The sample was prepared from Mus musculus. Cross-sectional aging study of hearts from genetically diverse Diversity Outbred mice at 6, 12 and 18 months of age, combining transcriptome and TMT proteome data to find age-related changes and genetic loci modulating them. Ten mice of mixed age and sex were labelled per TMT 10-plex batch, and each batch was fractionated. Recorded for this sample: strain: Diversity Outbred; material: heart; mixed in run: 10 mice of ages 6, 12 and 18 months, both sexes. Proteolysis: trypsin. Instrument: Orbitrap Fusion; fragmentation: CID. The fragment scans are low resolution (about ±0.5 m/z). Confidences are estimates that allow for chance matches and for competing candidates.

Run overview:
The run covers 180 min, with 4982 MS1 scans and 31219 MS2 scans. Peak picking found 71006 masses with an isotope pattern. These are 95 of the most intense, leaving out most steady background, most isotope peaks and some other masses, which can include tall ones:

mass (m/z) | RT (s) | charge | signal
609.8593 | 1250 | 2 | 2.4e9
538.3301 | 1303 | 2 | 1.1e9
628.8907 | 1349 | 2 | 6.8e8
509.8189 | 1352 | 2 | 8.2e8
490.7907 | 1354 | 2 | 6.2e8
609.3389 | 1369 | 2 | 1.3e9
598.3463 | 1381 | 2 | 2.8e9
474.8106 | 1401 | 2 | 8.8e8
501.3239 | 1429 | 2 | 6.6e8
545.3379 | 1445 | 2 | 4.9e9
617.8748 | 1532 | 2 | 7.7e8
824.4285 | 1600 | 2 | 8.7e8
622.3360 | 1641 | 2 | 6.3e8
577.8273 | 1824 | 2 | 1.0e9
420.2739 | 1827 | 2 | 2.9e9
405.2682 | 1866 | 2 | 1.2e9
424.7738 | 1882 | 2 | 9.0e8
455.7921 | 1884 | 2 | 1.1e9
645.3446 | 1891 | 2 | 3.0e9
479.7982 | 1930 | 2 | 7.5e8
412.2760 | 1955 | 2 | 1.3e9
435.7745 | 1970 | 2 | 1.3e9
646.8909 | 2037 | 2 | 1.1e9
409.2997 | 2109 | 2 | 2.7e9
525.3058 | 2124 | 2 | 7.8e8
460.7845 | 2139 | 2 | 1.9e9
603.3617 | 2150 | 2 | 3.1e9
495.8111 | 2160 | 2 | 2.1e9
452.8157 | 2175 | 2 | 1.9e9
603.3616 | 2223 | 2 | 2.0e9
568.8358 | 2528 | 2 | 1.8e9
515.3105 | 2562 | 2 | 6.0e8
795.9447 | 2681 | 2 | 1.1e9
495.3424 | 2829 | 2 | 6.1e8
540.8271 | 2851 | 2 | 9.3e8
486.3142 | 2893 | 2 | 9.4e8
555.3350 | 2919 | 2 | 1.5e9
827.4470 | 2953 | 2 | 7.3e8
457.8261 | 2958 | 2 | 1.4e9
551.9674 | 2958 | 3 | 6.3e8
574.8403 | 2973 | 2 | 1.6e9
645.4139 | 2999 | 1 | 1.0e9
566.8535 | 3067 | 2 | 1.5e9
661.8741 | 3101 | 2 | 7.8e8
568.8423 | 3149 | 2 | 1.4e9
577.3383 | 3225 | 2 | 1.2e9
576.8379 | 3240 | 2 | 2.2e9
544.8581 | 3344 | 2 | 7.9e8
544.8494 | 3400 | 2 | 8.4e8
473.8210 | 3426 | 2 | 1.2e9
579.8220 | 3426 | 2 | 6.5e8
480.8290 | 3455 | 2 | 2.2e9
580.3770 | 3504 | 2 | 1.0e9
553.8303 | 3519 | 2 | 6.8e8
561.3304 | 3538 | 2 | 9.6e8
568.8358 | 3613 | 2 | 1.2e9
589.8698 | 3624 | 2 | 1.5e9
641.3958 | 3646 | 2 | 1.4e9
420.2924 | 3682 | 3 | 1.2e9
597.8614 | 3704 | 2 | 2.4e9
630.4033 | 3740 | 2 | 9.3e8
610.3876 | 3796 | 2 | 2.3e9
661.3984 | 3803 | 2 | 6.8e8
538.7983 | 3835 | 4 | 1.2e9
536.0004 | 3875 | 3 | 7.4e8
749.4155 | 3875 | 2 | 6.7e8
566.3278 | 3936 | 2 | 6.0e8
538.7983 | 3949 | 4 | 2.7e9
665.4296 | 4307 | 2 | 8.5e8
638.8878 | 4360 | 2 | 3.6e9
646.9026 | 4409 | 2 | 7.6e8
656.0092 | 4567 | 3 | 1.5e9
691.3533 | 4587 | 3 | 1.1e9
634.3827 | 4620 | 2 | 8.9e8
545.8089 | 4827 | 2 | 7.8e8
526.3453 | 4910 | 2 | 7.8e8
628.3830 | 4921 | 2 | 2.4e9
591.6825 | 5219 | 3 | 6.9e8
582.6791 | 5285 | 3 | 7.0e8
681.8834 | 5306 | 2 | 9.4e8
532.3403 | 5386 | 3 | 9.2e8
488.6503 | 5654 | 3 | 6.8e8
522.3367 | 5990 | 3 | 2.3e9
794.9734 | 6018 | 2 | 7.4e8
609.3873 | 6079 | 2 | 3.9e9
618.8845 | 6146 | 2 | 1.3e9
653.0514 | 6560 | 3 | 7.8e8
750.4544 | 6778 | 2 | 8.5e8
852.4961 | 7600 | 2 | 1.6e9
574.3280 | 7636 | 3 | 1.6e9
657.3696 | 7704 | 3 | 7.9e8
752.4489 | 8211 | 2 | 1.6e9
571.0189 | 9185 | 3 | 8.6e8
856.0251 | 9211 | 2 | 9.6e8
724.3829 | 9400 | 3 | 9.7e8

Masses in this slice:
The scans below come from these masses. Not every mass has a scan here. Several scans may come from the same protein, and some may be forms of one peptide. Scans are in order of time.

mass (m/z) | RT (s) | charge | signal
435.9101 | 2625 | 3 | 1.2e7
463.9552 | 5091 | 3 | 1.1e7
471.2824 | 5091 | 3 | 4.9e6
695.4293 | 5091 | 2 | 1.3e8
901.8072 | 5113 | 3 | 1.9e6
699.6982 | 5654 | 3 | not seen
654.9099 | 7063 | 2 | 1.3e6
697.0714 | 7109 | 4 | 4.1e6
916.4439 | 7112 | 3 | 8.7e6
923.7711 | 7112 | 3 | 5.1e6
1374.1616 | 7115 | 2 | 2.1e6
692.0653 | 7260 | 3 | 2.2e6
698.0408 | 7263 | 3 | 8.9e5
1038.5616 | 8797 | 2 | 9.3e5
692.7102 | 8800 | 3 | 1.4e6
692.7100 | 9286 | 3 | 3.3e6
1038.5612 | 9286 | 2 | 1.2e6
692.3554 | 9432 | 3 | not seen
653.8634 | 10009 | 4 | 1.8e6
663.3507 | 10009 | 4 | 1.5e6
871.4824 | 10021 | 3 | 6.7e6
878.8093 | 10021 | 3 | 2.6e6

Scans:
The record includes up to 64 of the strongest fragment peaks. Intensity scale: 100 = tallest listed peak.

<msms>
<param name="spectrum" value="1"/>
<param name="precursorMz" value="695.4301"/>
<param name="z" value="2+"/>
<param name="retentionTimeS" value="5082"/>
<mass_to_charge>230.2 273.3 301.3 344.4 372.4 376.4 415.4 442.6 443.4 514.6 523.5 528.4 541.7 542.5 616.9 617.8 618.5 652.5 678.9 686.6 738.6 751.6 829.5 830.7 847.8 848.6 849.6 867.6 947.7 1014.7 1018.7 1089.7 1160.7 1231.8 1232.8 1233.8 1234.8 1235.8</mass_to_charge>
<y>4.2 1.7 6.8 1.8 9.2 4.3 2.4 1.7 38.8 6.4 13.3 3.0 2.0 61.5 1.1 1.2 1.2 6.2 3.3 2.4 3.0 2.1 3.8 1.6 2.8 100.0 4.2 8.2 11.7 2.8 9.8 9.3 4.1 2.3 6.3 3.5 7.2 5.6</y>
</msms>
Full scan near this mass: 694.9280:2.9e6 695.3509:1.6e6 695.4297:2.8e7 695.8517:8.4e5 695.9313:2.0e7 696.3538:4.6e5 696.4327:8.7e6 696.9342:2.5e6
Peak assignments: [(376.4, "y1 +K[TMT6plex]"), (523.5, "y2 +F"), (652.5, "y3 +E"), (751.6, "y4 +V"), (848.6, "y5 +P"), (947.7, "y6 +V"), (1018.7, "y7 +A"), (1089.7, "y8 +A"), (301.3, "b1 +[TMT6plex]-A"), (372.4, "b2 +A"), (443.4, "b3 +A"), (542.5, "b4 +V"), (738.6, "b6 +PV"), (867.6, "b7 +E"), (1014.7, "b8 +F"), (273.3, "a1"), (344.4, "a2"), (415.4, "a3"), (514.6, "a4"), (686.6, "precursor-H2O^2")]
Assignment: [TMT6plex]-AAAVPVEFK[TMT6plex]
Confidence: 99%
From: Isocitrate dehydrogenase [NAD] subunit, mitochondrial (Idh3b, Q91VA7)

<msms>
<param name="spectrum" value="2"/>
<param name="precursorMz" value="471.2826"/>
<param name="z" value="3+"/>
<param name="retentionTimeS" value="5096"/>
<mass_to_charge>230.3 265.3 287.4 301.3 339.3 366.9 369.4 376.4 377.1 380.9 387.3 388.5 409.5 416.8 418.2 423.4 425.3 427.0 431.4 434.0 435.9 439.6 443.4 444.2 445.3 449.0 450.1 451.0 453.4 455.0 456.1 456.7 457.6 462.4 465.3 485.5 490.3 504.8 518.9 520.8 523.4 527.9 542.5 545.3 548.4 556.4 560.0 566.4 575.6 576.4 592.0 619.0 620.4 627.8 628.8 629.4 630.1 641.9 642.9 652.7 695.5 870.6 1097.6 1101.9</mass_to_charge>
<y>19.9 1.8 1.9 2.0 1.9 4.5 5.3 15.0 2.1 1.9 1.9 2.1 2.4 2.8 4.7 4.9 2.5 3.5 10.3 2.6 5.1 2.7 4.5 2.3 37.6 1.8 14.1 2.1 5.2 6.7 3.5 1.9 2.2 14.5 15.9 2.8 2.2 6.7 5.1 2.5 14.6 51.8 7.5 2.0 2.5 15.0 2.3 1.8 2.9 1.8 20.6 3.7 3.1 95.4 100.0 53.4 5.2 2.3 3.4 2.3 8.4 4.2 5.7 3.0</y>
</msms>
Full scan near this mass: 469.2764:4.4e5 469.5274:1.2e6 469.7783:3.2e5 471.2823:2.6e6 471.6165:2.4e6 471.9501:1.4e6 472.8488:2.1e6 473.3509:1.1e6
Peak assignments: [(376.4, "y1 +K[TMT6plex]"), (523.4, "y2 +F"), (870.6, "y5 +PVE[Cation:Na]"), (435.9, "y5^2"), (485.5, "y6^2 +V"), (520.8, "y7^2 +A"), (556.4, "y8^2 +A"), (301.3, "b1 +[TMT6plex]-A"), (443.4, "b3 +AA"), (542.5, "b4 +V"), (445.3, "b7^2 +PVE[Cation:Na]"), (518.9, "b8^2 +F"), (425.3, "b3-H2O"), (465.3, "precursor-H2O^3")]
Assignment: [TMT6plex]-AAAVPVEFK[TMT6plex], carrying a sodium ion in place of a proton (+21.982 Da) at an undetermined site
Confidence: 40%
From: Isocitrate dehydrogenase [NAD] subunit, mitochondrial (Idh3b, Q91VA7), if the peptide is right

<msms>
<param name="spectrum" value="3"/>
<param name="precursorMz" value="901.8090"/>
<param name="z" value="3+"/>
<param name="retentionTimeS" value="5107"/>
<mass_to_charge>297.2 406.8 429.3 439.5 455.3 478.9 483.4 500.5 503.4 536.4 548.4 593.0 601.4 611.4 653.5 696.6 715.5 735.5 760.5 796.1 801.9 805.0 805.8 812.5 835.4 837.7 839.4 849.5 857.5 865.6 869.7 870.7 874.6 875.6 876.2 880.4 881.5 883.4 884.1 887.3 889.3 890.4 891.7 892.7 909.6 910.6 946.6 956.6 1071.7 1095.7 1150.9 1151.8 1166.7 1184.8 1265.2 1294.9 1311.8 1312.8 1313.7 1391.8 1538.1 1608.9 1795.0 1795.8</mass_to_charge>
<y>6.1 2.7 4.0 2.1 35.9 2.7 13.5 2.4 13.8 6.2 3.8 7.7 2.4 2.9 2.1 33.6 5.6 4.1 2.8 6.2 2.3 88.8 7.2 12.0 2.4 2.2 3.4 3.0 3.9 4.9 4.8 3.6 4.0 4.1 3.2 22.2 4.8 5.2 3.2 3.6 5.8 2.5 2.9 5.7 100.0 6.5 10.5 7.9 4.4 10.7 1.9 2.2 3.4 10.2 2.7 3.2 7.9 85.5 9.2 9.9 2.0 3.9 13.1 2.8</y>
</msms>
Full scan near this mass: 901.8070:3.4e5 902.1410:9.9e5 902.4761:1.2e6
Peak assignments: [(503.4, "y4"), (715.5, "y6 +PD"), (812.5, "y7 +P"), (406.8, "y7^2"), (909.6, "y8 +P"), (455.3, "y8^2"), (1095.7, "y9 +W"), (548.4, "y9^2"), (1391.8, "y12 +PQA"), (696.6, "y12^2"), (874.6, "y15^2 +DLQ"), (500.5, "b3 +[TMT6plex]-AAQ"), (857.5, "b6 +TQQ"), (956.6, "b7 +V"), (1071.7, "b8 +D"), (1184.8, "b9 +L"), (1312.8, "b10 +Q"), (1608.9, "b13 +PQA"), (805.0, "b13^2"), (1795.0, "b14 +W"), (946.6, "b15^2 +P"), (1151.8, "b19^2"), (1265.2, "b21^2 +QV"), (865.6, "y15-H2O^2"), (483.4, "b3-NH3"), (796.1, "b13-H2O^2"), (910.6, "y8 M+1"), (1313.7, "b10 M+1")]
Assignment: [TMT6plex]-AAQTQQVDLQPQAWPPPDTQVR
Confidence: 99%
From: KN motif and ankyrin repeat domain-containing protein 2 (Kank2, Q8BX02)

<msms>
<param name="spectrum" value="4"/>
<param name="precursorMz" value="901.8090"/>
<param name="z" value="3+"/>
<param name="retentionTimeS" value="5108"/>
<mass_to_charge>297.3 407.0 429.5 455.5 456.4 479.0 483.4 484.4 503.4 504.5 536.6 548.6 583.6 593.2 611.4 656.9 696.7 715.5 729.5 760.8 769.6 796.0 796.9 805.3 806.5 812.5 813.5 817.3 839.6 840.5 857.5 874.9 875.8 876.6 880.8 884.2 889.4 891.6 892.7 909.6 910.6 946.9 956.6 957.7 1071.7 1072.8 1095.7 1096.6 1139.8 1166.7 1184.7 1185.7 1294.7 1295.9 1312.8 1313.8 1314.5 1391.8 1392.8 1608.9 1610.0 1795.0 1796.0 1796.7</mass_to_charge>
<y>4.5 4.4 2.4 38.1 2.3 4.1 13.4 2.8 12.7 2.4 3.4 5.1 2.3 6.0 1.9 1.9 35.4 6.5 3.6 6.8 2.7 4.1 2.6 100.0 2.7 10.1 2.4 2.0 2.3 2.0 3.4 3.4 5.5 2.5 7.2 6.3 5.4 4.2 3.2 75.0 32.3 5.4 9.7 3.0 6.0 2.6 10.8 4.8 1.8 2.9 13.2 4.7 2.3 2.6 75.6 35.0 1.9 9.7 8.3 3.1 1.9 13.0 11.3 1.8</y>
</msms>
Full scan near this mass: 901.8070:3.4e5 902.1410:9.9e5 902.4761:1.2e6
The same precursor as scan 3 and at about the same time. Shared peaks include that scan's y7, y7^2, y8, y8^2, y9, y9^2, y12 and y12^2.
Peak assignments: [(503.4, "y4"), (715.5, "y6 +PD"), (812.5, "y7 +P"), (407.0, "y7^2"), (909.6, "y8 +P"), (455.5, "y8^2"), (1095.7, "y9 +W"), (548.6, "y9^2"), (1294.7, "y11 +QA"), (1391.8, "y12 +P"), (696.7, "y12^2"), (817.3, "y14^2 +LQ"), (729.5, "b5"), (857.5, "b6 +Q"), (956.6, "b7 +V"), (1071.7, "b8 +D"), (1184.7, "b9 +L"), (1312.8, "b10 +Q"), (769.6, "b12^2 +PQ"), (1608.9, "b13 +A"), (805.3, "b13^2"), (1795.0, "b14 +W"), (891.6, "y8-H2O"), (483.4, "b3-NH3"), (839.6, "b6-H2O"), (1295.9, "b10-NH3"), (796.0, "b13-H2O^2"), (484.4, "b3-NH3 M+1"), (504.5, "y4 M+1"), (813.5, "y7 M+1"), (910.6, "y8 M+1"), (957.7, "b7 M+1"), (1072.8, "b8 M+1"), (1096.6, "y9 M+1"), (1185.7, "b9 M+1"), (1313.8, "b10 M+1"), (1392.8, "y12 M+1"), (1610.0, "b13 M+1"), (1796.0, "b14 M+1")]
Assignment: [TMT6plex]-AAQTQQVDLQPQAWPPPDTQVR
Confidence: 99%
From: KN motif and ankyrin repeat domain-containing protein 2 (Kank2, Q8BX02)

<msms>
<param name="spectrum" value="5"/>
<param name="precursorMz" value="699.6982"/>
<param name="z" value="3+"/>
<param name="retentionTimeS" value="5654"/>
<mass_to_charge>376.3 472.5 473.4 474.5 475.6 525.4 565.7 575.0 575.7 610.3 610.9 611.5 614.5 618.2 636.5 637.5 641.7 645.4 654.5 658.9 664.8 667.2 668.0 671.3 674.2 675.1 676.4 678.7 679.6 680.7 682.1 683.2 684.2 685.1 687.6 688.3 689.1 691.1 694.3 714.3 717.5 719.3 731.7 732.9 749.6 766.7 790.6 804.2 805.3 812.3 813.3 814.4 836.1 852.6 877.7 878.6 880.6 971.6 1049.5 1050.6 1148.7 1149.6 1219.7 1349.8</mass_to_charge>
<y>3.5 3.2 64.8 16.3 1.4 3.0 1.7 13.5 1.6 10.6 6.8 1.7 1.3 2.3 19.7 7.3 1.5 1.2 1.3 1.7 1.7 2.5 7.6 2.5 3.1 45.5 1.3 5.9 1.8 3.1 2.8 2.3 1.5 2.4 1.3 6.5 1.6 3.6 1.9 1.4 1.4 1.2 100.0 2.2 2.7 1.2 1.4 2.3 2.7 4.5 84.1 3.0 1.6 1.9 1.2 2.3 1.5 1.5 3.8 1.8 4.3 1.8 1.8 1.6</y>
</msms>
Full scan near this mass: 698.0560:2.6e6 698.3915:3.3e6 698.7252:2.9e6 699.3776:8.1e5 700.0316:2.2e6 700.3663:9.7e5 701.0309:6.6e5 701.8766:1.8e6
Peak assignments: [(376.3, "y1 +K[TMT6plex]"), (473.4, "y2 +P"), (636.5, "y3 +Y"), (749.6, "y4 +L"), (878.6, "y5 +E"), (1049.5, "b6"), (1148.7, "b7 +V"), (575.0, "b7^2"), (610.3, "b8^2 +A"), (675.1, "b9^2 +E"), (731.7, "b10^2 +L"), (813.3, "b11^2 +Y"), (474.5, "y2 M+1"), (637.5, "y3 M+1"), (1050.6, "b6 M+1"), (1149.6, "b7 M+1")]
Assignment: [TMT6plex]-LQC[Carbamidomethyl]C[Carbamidomethyl]EEVAELYPK[TMT6plex]
Confidence: 99%
From: Isocitrate dehydrogenase [NAD] subunit, mitochondrial (Idh3b, Q91VA7)

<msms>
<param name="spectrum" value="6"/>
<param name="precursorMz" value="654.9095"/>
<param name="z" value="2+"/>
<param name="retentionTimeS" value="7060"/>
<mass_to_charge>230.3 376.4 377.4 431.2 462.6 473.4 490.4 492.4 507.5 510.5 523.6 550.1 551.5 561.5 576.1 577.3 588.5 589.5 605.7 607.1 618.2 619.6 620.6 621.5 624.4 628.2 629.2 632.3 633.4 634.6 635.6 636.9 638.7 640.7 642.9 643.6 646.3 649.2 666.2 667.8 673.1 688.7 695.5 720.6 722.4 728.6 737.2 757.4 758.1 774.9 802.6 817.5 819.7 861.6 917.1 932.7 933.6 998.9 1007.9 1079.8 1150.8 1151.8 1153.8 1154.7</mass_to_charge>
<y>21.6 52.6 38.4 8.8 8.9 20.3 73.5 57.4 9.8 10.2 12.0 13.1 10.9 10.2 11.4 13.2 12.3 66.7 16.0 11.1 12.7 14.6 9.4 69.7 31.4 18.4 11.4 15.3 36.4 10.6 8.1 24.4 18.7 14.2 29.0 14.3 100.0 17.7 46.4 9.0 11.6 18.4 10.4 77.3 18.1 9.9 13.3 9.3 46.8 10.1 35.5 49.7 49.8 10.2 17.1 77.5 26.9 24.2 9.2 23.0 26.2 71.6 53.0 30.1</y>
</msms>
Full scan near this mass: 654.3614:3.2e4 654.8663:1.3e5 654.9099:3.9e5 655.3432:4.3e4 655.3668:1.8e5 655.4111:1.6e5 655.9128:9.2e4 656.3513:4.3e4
Peak assignments: [(376.4, "y1 +K[TMT6plex]"), (507.5, "y2 +M"), (621.5, "y3 +N"), (720.6, "y4 +V"), (819.7, "y5 +V"), (932.7, "y6 +L"), (490.4, "b2 +[TMT6plex]-FL"), (589.5, "b3 +V"), (802.6, "b5 +VN"), (561.5, "a3"), (646.3, "precursor-H2O^2")]
Assignment: [TMT6plex]-FLVVNMK[TMT6plex]
Confidence: 99%
From: Phosphatidylethanolamine-binding protein 1 (Pebp1, P70296) (or a close relative)

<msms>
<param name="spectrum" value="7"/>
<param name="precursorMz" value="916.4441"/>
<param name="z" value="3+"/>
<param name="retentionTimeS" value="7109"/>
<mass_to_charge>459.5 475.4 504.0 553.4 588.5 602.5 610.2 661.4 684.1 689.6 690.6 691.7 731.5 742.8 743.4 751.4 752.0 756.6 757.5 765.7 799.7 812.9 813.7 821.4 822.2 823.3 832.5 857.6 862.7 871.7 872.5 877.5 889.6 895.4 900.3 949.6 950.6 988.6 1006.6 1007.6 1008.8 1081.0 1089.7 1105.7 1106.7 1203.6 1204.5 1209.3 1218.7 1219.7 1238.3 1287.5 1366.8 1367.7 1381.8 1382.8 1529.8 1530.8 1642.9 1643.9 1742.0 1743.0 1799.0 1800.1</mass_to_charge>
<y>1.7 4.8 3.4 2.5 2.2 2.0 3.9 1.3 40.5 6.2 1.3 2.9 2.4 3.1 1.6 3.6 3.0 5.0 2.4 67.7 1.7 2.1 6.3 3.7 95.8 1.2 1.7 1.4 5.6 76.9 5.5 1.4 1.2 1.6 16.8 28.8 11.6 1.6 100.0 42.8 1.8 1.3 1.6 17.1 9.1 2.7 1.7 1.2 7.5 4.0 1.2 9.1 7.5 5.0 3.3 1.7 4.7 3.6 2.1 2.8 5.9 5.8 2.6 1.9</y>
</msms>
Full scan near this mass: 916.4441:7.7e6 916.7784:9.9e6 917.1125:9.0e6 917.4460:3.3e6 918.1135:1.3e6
Peak assignments: [(588.5, "y5"), (689.6, "y6 +T"), (949.6, "y8 +PY"), (475.4, "y8^2"), (1006.6, "y9 +G"), (504.0, "y9^2"), (1105.7, "y10 +V"), (553.4, "y10^2"), (1218.7, "y11 +L"), (610.2, "y11^2"), (1381.8, "y12 +Y"), (691.7, "y12^2"), (602.5, "b4"), (731.5, "b5 +E"), (1089.7, "b8 +WGD"), (1203.6, "b9 +N"), (1366.8, "b10 +Y"), (684.1, "b10^2"), (1529.8, "b11 +Y"), (765.7, "b11^2"), (1642.9, "b12 +L"), (822.2, "b12^2"), (1742.0, "b13 +V"), (871.7, "b13^2"), (1799.0, "b14 +G"), (900.3, "b14^2"), (1287.5, "b21^2"), (756.6, "b11-H2O^2"), (812.9, "b12-H2O^2"), (862.7, "b13-H2O^2"), (690.6, "y6 M+1"), (950.6, "y8 M+1"), (1007.6, "y9 M+1"), (1106.7, "y10 M+1"), (1204.5, "b9 M+1"), (1219.7, "y11 M+1"), (1367.7, "b10 M+1"), (1382.8, "y12 M+1"), (1530.8, "b11 M+1"), (1743.0, "b13 M+1"), (1800.1, "b14 M+1")]
Assignment: [TMT6plex]-VTGDEWGDNYYLVGPYTEQGVR
Confidence: 99%
From: Glycogen [starch] synthase, muscle (Gys1, Q9Z1E4)

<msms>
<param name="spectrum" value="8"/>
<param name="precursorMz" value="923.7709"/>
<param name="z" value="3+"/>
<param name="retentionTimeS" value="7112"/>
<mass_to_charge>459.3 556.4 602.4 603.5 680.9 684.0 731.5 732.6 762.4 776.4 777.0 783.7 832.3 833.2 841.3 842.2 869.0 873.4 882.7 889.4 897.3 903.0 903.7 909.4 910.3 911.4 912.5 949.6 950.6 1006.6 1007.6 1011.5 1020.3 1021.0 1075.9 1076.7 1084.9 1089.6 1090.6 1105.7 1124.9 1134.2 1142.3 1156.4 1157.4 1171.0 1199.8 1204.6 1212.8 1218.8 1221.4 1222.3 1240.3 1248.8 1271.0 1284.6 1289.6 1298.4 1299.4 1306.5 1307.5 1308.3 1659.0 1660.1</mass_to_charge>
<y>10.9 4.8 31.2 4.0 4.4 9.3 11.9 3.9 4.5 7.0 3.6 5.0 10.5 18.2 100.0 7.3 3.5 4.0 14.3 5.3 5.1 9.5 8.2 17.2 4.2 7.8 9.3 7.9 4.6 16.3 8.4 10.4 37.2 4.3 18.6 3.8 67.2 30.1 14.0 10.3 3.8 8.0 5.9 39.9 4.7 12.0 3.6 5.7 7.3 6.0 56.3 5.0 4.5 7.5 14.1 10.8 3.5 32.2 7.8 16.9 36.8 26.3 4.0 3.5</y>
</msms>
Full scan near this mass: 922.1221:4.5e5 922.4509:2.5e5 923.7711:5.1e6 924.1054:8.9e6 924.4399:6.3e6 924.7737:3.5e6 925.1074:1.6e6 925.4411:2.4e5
Peak assignments: no assignments
Assignment: unassigned

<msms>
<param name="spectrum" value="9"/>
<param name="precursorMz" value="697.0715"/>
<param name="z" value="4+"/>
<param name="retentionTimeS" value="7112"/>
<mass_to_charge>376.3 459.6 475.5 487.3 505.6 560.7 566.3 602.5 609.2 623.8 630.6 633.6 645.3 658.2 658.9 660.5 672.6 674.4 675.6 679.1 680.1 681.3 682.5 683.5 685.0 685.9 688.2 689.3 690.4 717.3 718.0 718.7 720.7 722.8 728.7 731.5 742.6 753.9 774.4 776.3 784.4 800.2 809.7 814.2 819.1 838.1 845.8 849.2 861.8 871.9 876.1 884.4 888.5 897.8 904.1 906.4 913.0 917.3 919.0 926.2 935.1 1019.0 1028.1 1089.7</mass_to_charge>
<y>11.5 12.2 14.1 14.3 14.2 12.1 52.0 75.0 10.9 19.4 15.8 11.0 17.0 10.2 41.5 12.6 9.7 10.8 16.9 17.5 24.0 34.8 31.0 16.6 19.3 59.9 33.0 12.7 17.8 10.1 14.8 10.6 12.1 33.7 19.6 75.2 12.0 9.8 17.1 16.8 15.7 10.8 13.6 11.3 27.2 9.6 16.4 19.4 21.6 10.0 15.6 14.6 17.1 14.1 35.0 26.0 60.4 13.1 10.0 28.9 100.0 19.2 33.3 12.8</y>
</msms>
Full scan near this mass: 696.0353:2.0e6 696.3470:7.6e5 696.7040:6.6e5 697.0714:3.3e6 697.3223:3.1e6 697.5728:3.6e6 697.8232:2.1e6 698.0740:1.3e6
Peak assignments: no assignments
Assignment: not identified

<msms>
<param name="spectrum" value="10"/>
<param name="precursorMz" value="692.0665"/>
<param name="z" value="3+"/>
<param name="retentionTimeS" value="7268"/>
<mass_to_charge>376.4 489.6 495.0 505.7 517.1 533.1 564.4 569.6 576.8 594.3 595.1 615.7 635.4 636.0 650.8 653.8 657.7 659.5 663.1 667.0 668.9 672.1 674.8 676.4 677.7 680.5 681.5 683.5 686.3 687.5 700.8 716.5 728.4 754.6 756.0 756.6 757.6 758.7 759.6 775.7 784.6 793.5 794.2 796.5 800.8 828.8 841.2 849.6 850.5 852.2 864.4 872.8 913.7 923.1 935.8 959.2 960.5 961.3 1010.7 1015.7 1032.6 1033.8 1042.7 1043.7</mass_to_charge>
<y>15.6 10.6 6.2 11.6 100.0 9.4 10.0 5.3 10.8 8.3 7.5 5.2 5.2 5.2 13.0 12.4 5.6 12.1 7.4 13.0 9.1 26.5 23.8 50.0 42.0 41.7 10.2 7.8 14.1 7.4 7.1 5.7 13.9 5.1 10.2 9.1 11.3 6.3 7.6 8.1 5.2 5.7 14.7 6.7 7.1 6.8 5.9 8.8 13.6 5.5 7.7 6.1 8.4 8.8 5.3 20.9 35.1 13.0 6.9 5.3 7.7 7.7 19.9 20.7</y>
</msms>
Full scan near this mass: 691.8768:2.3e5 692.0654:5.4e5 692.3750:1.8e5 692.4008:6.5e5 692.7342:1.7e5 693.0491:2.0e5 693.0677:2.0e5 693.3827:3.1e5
Peak assignments: no assignments
Assignment: unidentified

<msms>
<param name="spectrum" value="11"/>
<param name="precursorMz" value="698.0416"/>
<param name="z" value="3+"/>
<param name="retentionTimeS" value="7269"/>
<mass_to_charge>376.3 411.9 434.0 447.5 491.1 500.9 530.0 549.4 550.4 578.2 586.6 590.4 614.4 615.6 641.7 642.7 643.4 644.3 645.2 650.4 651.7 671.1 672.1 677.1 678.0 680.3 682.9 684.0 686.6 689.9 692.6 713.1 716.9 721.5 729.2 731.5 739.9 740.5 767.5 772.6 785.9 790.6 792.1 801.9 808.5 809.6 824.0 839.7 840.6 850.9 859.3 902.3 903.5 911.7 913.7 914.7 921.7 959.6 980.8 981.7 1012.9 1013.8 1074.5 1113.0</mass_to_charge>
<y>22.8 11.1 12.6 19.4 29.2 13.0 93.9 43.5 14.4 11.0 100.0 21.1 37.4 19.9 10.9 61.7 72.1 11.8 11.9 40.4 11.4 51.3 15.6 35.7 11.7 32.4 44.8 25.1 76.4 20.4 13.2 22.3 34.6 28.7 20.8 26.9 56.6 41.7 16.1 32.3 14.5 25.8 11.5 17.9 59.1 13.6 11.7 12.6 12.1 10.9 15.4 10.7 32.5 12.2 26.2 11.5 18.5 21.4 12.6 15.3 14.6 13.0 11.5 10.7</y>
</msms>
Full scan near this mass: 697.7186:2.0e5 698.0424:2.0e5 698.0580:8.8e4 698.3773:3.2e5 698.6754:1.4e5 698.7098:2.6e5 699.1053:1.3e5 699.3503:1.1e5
Peak assignments: [(549.4, "y4"), (650.4, "y5 +T"), (721.5, "y6 +A"), (808.5, "y7 +S"), (921.7, "y8 +L"), (911.7, "b7"), (530.0, "b8^2 +M[Oxidation]"), (586.6, "b9^2 +L"), (686.6, "b11^2 +LS"), (772.6, "b13^2 +AT"), (959.6, "b16^2 +NM[Oxidation]L"), (550.4, "y4 M+1"), (809.6, "y7 M+1")]
Assignment: [TMT6plex]-NIANPTAM[Oxidation]LLSATNM[Oxidation]LR
Confidence: 99%
From: Isocitrate dehydrogenase [NAD] subunit, mitochondrial (Idh3b, Q91VA7)

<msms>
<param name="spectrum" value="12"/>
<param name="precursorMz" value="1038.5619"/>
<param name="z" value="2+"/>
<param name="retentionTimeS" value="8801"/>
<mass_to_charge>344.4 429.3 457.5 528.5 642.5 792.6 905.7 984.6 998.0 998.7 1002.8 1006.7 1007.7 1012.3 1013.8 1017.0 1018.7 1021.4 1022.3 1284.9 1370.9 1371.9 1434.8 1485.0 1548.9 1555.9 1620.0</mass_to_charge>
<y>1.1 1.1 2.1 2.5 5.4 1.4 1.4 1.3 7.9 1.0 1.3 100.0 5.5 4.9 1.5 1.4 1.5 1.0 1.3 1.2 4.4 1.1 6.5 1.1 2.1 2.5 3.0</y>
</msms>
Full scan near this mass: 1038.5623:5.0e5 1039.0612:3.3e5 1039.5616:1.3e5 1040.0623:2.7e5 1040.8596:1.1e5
Peak assignments: [(792.6, "y7"), (1434.8, "y13"), (1548.9, "y14 +N"), (1620.0, "y15 +A"), (344.4, "b1 +[TMT6plex]-N"), (457.5, "b2 +I"), (528.5, "b3 +A"), (642.5, "b4 +N"), (1284.9, "b10"), (1371.9, "b11 +S")]
Assignment: [TMT6plex]-NIANPTAM[Oxidation]LLSATNMLR
Confidence: 90%
From: Isocitrate dehydrogenase [NAD] subunit, mitochondrial (Idh3b, Q91VA7)

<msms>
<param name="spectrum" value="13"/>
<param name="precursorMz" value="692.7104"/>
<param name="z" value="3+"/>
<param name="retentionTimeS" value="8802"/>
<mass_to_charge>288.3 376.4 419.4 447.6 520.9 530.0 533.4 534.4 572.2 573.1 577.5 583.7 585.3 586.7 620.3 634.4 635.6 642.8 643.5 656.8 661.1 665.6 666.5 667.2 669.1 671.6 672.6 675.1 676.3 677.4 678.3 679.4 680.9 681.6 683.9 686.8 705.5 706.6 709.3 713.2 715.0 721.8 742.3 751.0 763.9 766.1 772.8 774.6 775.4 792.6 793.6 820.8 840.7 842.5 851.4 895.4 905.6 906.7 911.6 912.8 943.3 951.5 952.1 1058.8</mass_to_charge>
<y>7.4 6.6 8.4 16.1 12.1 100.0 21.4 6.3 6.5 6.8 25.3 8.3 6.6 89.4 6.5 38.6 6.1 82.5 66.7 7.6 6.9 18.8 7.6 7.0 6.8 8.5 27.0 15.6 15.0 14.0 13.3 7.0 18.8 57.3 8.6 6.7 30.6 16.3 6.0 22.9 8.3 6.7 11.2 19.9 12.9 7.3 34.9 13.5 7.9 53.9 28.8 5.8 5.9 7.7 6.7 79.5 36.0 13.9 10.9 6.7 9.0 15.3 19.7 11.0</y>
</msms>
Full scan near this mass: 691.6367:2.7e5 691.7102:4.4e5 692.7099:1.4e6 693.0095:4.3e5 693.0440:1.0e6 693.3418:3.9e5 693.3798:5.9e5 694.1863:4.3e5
Against scan 11, this peptide measures about 15.99 Da lighter. The peaks in common include scan 11's b7, b8^2, b9^2 and b13^2. Moved by the same mass, divided by the ion's charge: that scan's b16^2 to 951.5, y4 to 533.4, y5 to 634.4, y6 to 705.5, y7 to 792.6.
Peak assignments: [(288.3, "y2 +LR"), (419.4, "y3 +M"), (533.4, "y4 +N"), (634.4, "y5 +T"), (705.5, "y6 +A"), (792.6, "y7 +S"), (905.6, "y8 +L"), (583.7, "y10^2 +M[Oxidation]L"), (840.7, "b6"), (911.6, "b7 +A"), (1058.8, "b8 +M[Oxidation]"), (530.0, "b8^2"), (586.7, "b9^2 +L"), (642.8, "b10^2 +L"), (772.8, "b13^2 +SAT"), (895.4, "b15^2 +NM"), (951.5, "b16^2 +L"), (766.1, "y14-H2O^2"), (520.9, "b8-H2O^2"), (577.5, "b9-H2O^2"), (713.2, "b12-H2O^2"), (534.4, "y4 M+1"), (635.6, "y5 M+1"), (706.6, "y6 M+1"), (793.6, "y7 M+1"), (906.7, "y8 M+1"), (912.8, "b7 M+1")]
Assignment: [TMT6plex]-NIANPTAM[Oxidation]LLSATNMLR
Confidence: 99%
From: Isocitrate dehydrogenase [NAD] subunit, mitochondrial (Idh3b, Q91VA7)

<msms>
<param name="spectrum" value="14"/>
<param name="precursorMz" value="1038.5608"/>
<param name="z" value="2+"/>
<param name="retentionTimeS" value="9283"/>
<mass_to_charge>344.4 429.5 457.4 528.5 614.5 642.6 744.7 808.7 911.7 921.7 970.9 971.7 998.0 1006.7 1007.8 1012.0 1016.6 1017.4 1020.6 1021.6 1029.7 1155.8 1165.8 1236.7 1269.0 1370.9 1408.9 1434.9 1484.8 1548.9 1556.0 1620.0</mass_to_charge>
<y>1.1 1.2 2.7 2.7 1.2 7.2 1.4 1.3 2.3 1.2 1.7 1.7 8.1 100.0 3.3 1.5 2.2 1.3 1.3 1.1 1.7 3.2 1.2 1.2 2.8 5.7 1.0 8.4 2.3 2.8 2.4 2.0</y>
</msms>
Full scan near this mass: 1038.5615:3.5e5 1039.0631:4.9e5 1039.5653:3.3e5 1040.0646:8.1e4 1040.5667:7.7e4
The same precursor as scan 12, but 8 min later. A modification may sit on another residue here, which would move the fragments between the two sites. The peaks in common include that scan's b1, b2, b3, b4, y13, y14 and y15.
Peak assignments: [(1434.9, "y13"), (1548.9, "y14 +N"), (1620.0, "y15 +A"), (344.4, "b1 +[TMT6plex]-N"), (457.4, "b2 +I"), (528.5, "b3 +A"), (642.6, "b4 +N"), (911.7, "b7 +PTA"), (1155.8, "b9 +ML"), (1269.0, "b10 +L"), (1016.6, "y9-H2O"), (1017.4, "y9-H2O M+1")]
Assignment: [TMT6plex]-NIANPTAMLLSATNM[Oxidation]LR
Confidence: 99%
From: Isocitrate dehydrogenase [NAD] subunit, mitochondrial (Idh3b, Q91VA7)

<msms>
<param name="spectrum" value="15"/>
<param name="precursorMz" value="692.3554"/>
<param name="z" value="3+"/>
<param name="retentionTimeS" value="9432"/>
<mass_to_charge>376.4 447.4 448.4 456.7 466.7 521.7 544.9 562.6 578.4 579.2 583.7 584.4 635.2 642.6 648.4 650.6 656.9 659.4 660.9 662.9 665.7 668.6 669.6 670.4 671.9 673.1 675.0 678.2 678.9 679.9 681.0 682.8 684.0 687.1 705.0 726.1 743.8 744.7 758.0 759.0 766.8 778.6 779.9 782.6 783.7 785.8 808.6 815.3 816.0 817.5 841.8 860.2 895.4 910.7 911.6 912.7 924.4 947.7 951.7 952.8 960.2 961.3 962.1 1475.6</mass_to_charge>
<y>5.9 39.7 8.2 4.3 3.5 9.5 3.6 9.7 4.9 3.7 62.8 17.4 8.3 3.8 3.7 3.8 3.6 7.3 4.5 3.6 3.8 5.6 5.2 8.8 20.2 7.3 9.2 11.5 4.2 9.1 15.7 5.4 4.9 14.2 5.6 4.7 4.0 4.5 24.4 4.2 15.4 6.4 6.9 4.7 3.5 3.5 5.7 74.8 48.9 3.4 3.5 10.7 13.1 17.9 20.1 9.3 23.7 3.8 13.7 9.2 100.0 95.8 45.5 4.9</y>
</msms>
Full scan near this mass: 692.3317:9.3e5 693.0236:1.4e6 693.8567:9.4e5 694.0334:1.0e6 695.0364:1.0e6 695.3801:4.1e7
Peak assignments: [(376.4, "y1 +K[TMT6plex]"), (447.4, "y2 +A"), (947.7, "y6"), (583.7, "y8^2 +FA"), (895.4, "y13^2"), (668.6, "b4"), (910.7, "b6 +IE"), (815.3, "b12^2"), (448.4, "y2 M+1")]
Assignment: [TMT6plex]-GYAFIEFASFEDAK[TMT6plex] and a sodium ion in place of a proton (+21.982 Da), position not fixed by the fragments
Confidence: 90%
From: Nucleolin (Ncl, P09405)

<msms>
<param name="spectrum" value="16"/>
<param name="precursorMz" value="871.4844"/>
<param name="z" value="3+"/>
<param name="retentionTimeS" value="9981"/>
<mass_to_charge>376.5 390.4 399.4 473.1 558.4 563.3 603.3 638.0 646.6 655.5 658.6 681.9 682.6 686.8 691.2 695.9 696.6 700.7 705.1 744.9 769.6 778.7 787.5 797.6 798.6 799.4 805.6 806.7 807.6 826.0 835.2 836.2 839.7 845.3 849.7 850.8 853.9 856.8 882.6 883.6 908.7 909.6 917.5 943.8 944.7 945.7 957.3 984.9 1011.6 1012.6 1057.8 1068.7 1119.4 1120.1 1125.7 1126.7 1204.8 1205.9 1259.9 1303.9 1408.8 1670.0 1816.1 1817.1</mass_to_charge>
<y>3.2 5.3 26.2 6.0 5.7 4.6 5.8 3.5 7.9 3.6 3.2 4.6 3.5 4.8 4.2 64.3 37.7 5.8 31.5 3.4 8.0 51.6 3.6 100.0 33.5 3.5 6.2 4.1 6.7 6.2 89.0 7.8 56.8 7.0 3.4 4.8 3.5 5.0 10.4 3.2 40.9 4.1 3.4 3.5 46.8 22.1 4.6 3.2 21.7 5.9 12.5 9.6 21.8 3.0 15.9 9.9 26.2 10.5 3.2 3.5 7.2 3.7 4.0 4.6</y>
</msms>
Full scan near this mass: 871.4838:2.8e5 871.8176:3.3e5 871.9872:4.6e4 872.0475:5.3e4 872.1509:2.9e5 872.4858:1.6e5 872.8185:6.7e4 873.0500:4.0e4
Peak assignments: [(376.5, "y1 +K[TMT6plex]"), (700.7, "y4 +PNI"), (797.6, "y5 +P"), (399.4, "y5^2"), (944.7, "y6 +F"), (473.1, "y6^2"), (1057.8, "y7 +I"), (1204.8, "y8 +F"), (1303.9, "y9 +V"), (390.4, "b1 +[TMT6plex]-C[Carbamidomethyl]"), (558.4, "b3 +PA"), (655.5, "b4 +P"), (882.6, "b6 +NL"), (1011.6, "b7 +E"), (1068.7, "b8 +G"), (1125.7, "b9 +G"), (1408.8, "b12 +PSV"), (705.1, "b12^2"), (778.7, "b13^2 +F"), (835.2, "b14^2 +I"), (1816.1, "b15 +F"), (908.7, "b15^2"), (957.3, "b16^2 +P"), (1119.4, "b19^2 +PNI"), (682.6, "y4-H2O"), (646.6, "b11-H2O^2"), (826.0, "b14-H2O^2"), (695.9, "y10^2 or b12-H2O^2"), (798.6, "y5 M+1"), (883.6, "b6 M+1"), (945.7, "y6 M+1"), (1012.6, "b7 M+1"), (1126.7, "b9 M+1"), (1205.9, "y8 M+1"), (1817.1, "b15 M+1")]
Assignment: [TMT6plex]-C[Carbamidomethyl]PAPNLEGGPSVFIFPPNIK[TMT6plex]
Confidence: 99%
From: Immunoglobulin heavy constant gamma 2B (Ighg2b, P01867)

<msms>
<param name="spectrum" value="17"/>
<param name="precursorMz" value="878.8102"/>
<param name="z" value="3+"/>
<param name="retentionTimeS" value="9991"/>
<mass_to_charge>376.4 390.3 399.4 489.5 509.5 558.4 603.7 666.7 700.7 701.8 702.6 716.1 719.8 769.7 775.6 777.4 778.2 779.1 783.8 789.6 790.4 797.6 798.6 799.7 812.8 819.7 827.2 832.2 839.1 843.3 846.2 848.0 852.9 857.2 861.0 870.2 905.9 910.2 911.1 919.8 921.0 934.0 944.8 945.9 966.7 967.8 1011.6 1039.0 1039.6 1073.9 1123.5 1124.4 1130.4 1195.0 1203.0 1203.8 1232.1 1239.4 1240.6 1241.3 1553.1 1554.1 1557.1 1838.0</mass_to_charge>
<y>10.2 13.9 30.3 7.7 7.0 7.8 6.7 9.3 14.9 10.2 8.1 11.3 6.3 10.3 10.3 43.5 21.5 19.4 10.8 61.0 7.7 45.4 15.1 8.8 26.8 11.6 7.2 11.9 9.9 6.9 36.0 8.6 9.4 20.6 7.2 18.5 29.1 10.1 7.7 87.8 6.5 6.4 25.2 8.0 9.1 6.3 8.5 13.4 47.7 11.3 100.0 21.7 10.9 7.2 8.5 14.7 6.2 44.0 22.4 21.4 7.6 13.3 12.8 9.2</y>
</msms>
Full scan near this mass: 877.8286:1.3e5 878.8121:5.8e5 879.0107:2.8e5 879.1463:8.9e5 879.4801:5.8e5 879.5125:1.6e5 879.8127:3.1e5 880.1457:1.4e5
Peak assignments: no assignments
Assignment: unidentified

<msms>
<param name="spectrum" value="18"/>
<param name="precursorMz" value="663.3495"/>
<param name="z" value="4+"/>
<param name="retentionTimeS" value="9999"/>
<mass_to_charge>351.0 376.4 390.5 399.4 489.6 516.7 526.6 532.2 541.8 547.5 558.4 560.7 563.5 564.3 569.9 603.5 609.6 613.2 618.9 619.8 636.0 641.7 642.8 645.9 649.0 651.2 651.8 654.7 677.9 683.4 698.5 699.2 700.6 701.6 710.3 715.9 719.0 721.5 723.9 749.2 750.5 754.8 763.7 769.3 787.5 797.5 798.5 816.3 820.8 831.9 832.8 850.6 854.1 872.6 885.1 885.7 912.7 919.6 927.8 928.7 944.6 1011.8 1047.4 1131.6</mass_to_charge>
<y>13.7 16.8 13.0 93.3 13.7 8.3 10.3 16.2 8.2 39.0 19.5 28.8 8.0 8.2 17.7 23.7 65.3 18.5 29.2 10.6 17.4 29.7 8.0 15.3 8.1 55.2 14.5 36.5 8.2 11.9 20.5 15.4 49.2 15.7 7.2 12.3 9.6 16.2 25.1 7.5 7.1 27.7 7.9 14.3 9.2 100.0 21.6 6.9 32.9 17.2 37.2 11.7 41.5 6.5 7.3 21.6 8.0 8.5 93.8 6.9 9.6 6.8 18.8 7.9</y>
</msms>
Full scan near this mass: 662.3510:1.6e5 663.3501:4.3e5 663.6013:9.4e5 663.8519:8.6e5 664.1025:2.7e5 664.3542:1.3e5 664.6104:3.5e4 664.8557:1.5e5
Peak assignments: no assignments
Assignment: no confident match

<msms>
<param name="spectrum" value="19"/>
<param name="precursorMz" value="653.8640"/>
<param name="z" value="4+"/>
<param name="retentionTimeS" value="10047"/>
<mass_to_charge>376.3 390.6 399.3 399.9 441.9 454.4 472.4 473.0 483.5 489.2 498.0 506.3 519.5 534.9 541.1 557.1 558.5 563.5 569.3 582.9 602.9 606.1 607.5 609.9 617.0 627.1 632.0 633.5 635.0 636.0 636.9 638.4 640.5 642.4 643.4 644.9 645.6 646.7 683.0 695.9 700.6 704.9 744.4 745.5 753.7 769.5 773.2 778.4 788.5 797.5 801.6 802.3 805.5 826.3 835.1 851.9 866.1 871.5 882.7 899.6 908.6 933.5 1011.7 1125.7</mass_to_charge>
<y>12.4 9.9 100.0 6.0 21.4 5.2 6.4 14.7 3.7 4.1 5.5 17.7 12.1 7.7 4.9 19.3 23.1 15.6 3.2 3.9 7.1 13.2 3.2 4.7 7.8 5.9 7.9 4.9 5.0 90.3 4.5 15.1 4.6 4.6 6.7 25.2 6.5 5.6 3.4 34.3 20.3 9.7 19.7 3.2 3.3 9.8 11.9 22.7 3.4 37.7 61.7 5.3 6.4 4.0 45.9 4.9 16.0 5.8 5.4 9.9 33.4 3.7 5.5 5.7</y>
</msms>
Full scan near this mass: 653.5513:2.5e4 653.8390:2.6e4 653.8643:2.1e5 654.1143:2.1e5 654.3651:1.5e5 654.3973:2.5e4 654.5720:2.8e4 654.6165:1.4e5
The same neutral mass as scan 16, in a different charge state. The peaks in common include that scan's b13^2, b14^2, b15^2, y1, y4, y5, y5^2 and y6^2.
Peak assignments: [(376.3, "y1 +K[TMT6plex]"), (700.6, "y4 +PNI"), (797.5, "y5 +P"), (399.3, "y5^2"), (473.0, "y6^2 +F"), (744.4, "y11^2"), (773.2, "y12^2 +G"), (801.6, "y13^2 +G"), (866.1, "y14^2 +E"), (558.5, "b3 +[TMT6plex]-C[Carbamidomethyl]PA"), (769.5, "b5 +PN"), (882.7, "b6 +L"), (441.9, "b6^2"), (1011.7, "b7 +E"), (506.3, "b7^2"), (1125.7, "b9 +GG"), (563.5, "b9^2"), (704.9, "b12^2 +PSV"), (778.4, "b13^2 +F"), (835.1, "b14^2 +I"), (908.6, "b15^2 +F"), (899.6, "b15-H2O^2"), (695.9, "y10^2 or b12-H2O^2")]
Assignment: [TMT6plex]-C[Carbamidomethyl]PAPNLEGGPSVFIFPPNIK[TMT6plex]
Confidence: 99%
From: Immunoglobulin heavy constant gamma 2B (Ighg2b, P01867)

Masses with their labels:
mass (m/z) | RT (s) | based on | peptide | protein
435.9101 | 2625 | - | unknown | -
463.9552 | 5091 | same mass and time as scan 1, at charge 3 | [TMT6plex]-AAAVPVEFK[TMT6plex] | Idh3b
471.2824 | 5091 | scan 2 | [TMT6plex]-AAAVPVEFK[TMT6plex] + a sodium ion in place of a proton (+21.982 Da) (site open) (only a guess) | Idh3b, if the peptide is right
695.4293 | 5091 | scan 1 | [TMT6plex]-AAAVPVEFK[TMT6plex] | Idh3b
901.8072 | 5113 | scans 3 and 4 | [TMT6plex]-AAQTQQVDLQPQAWPPPDTQVR | Kank2
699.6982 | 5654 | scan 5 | [TMT6plex]-LQC[Carbamidomethyl]C[Carbamidomethyl]EEVAELYPK[TMT6plex] | Idh3b
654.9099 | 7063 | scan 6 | [TMT6plex]-FLVVNMK[TMT6plex] | Pebp1 (or a close relative)
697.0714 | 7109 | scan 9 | unknown | -
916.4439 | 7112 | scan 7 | [TMT6plex]-VTGDEWGDNYYLVGPYTEQGVR | Gys1
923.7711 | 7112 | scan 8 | unknown | -
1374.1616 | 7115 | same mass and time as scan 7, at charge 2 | [TMT6plex]-VTGDEWGDNYYLVGPYTEQGVR | Gys1
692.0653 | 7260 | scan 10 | unknown | -
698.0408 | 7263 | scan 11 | [TMT6plex]-NIANPTAM[Oxidation]LLSATNM[Oxidation]LR | Idh3b
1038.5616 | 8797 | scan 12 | [TMT6plex]-NIANPTAM[Oxidation]LLSATNMLR | Idh3b
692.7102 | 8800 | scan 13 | [TMT6plex]-NIANPTAM[Oxidation]LLSATNMLR | Idh3b
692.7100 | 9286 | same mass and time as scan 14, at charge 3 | [TMT6plex]-NIANPTAMLLSATNM[Oxidation]LR | Idh3b
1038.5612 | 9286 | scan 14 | [TMT6plex]-NIANPTAMLLSATNM[Oxidation]LR | Idh3b
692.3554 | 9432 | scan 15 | [TMT6plex]-GYAFIEFASFEDAK[TMT6plex] plus a sodium ion in place of a proton (+21.982 Da), site not determined | Ncl
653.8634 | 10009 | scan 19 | [TMT6plex]-C[Carbamidomethyl]PAPNLEGGPSVFIFPPNIK[TMT6plex] | Ighg2b
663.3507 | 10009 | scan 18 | unknown | -
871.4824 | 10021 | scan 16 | [TMT6plex]-C[Carbamidomethyl]PAPNLEGGPSVFIFPPNIK[TMT6plex] | Ighg2b
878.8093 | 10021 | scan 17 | unknown | -

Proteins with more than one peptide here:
- Scans 1, 5, 11, 12, 13 and 14: 3 peptides of Isocitrate dehydrogenase [NAD] subunit, mitochondrial (Idh3b, Q91VA7). These scans cover residues 72-80, 229-241 and 317-333 of its 384 residues. Scan 2 may belong here too.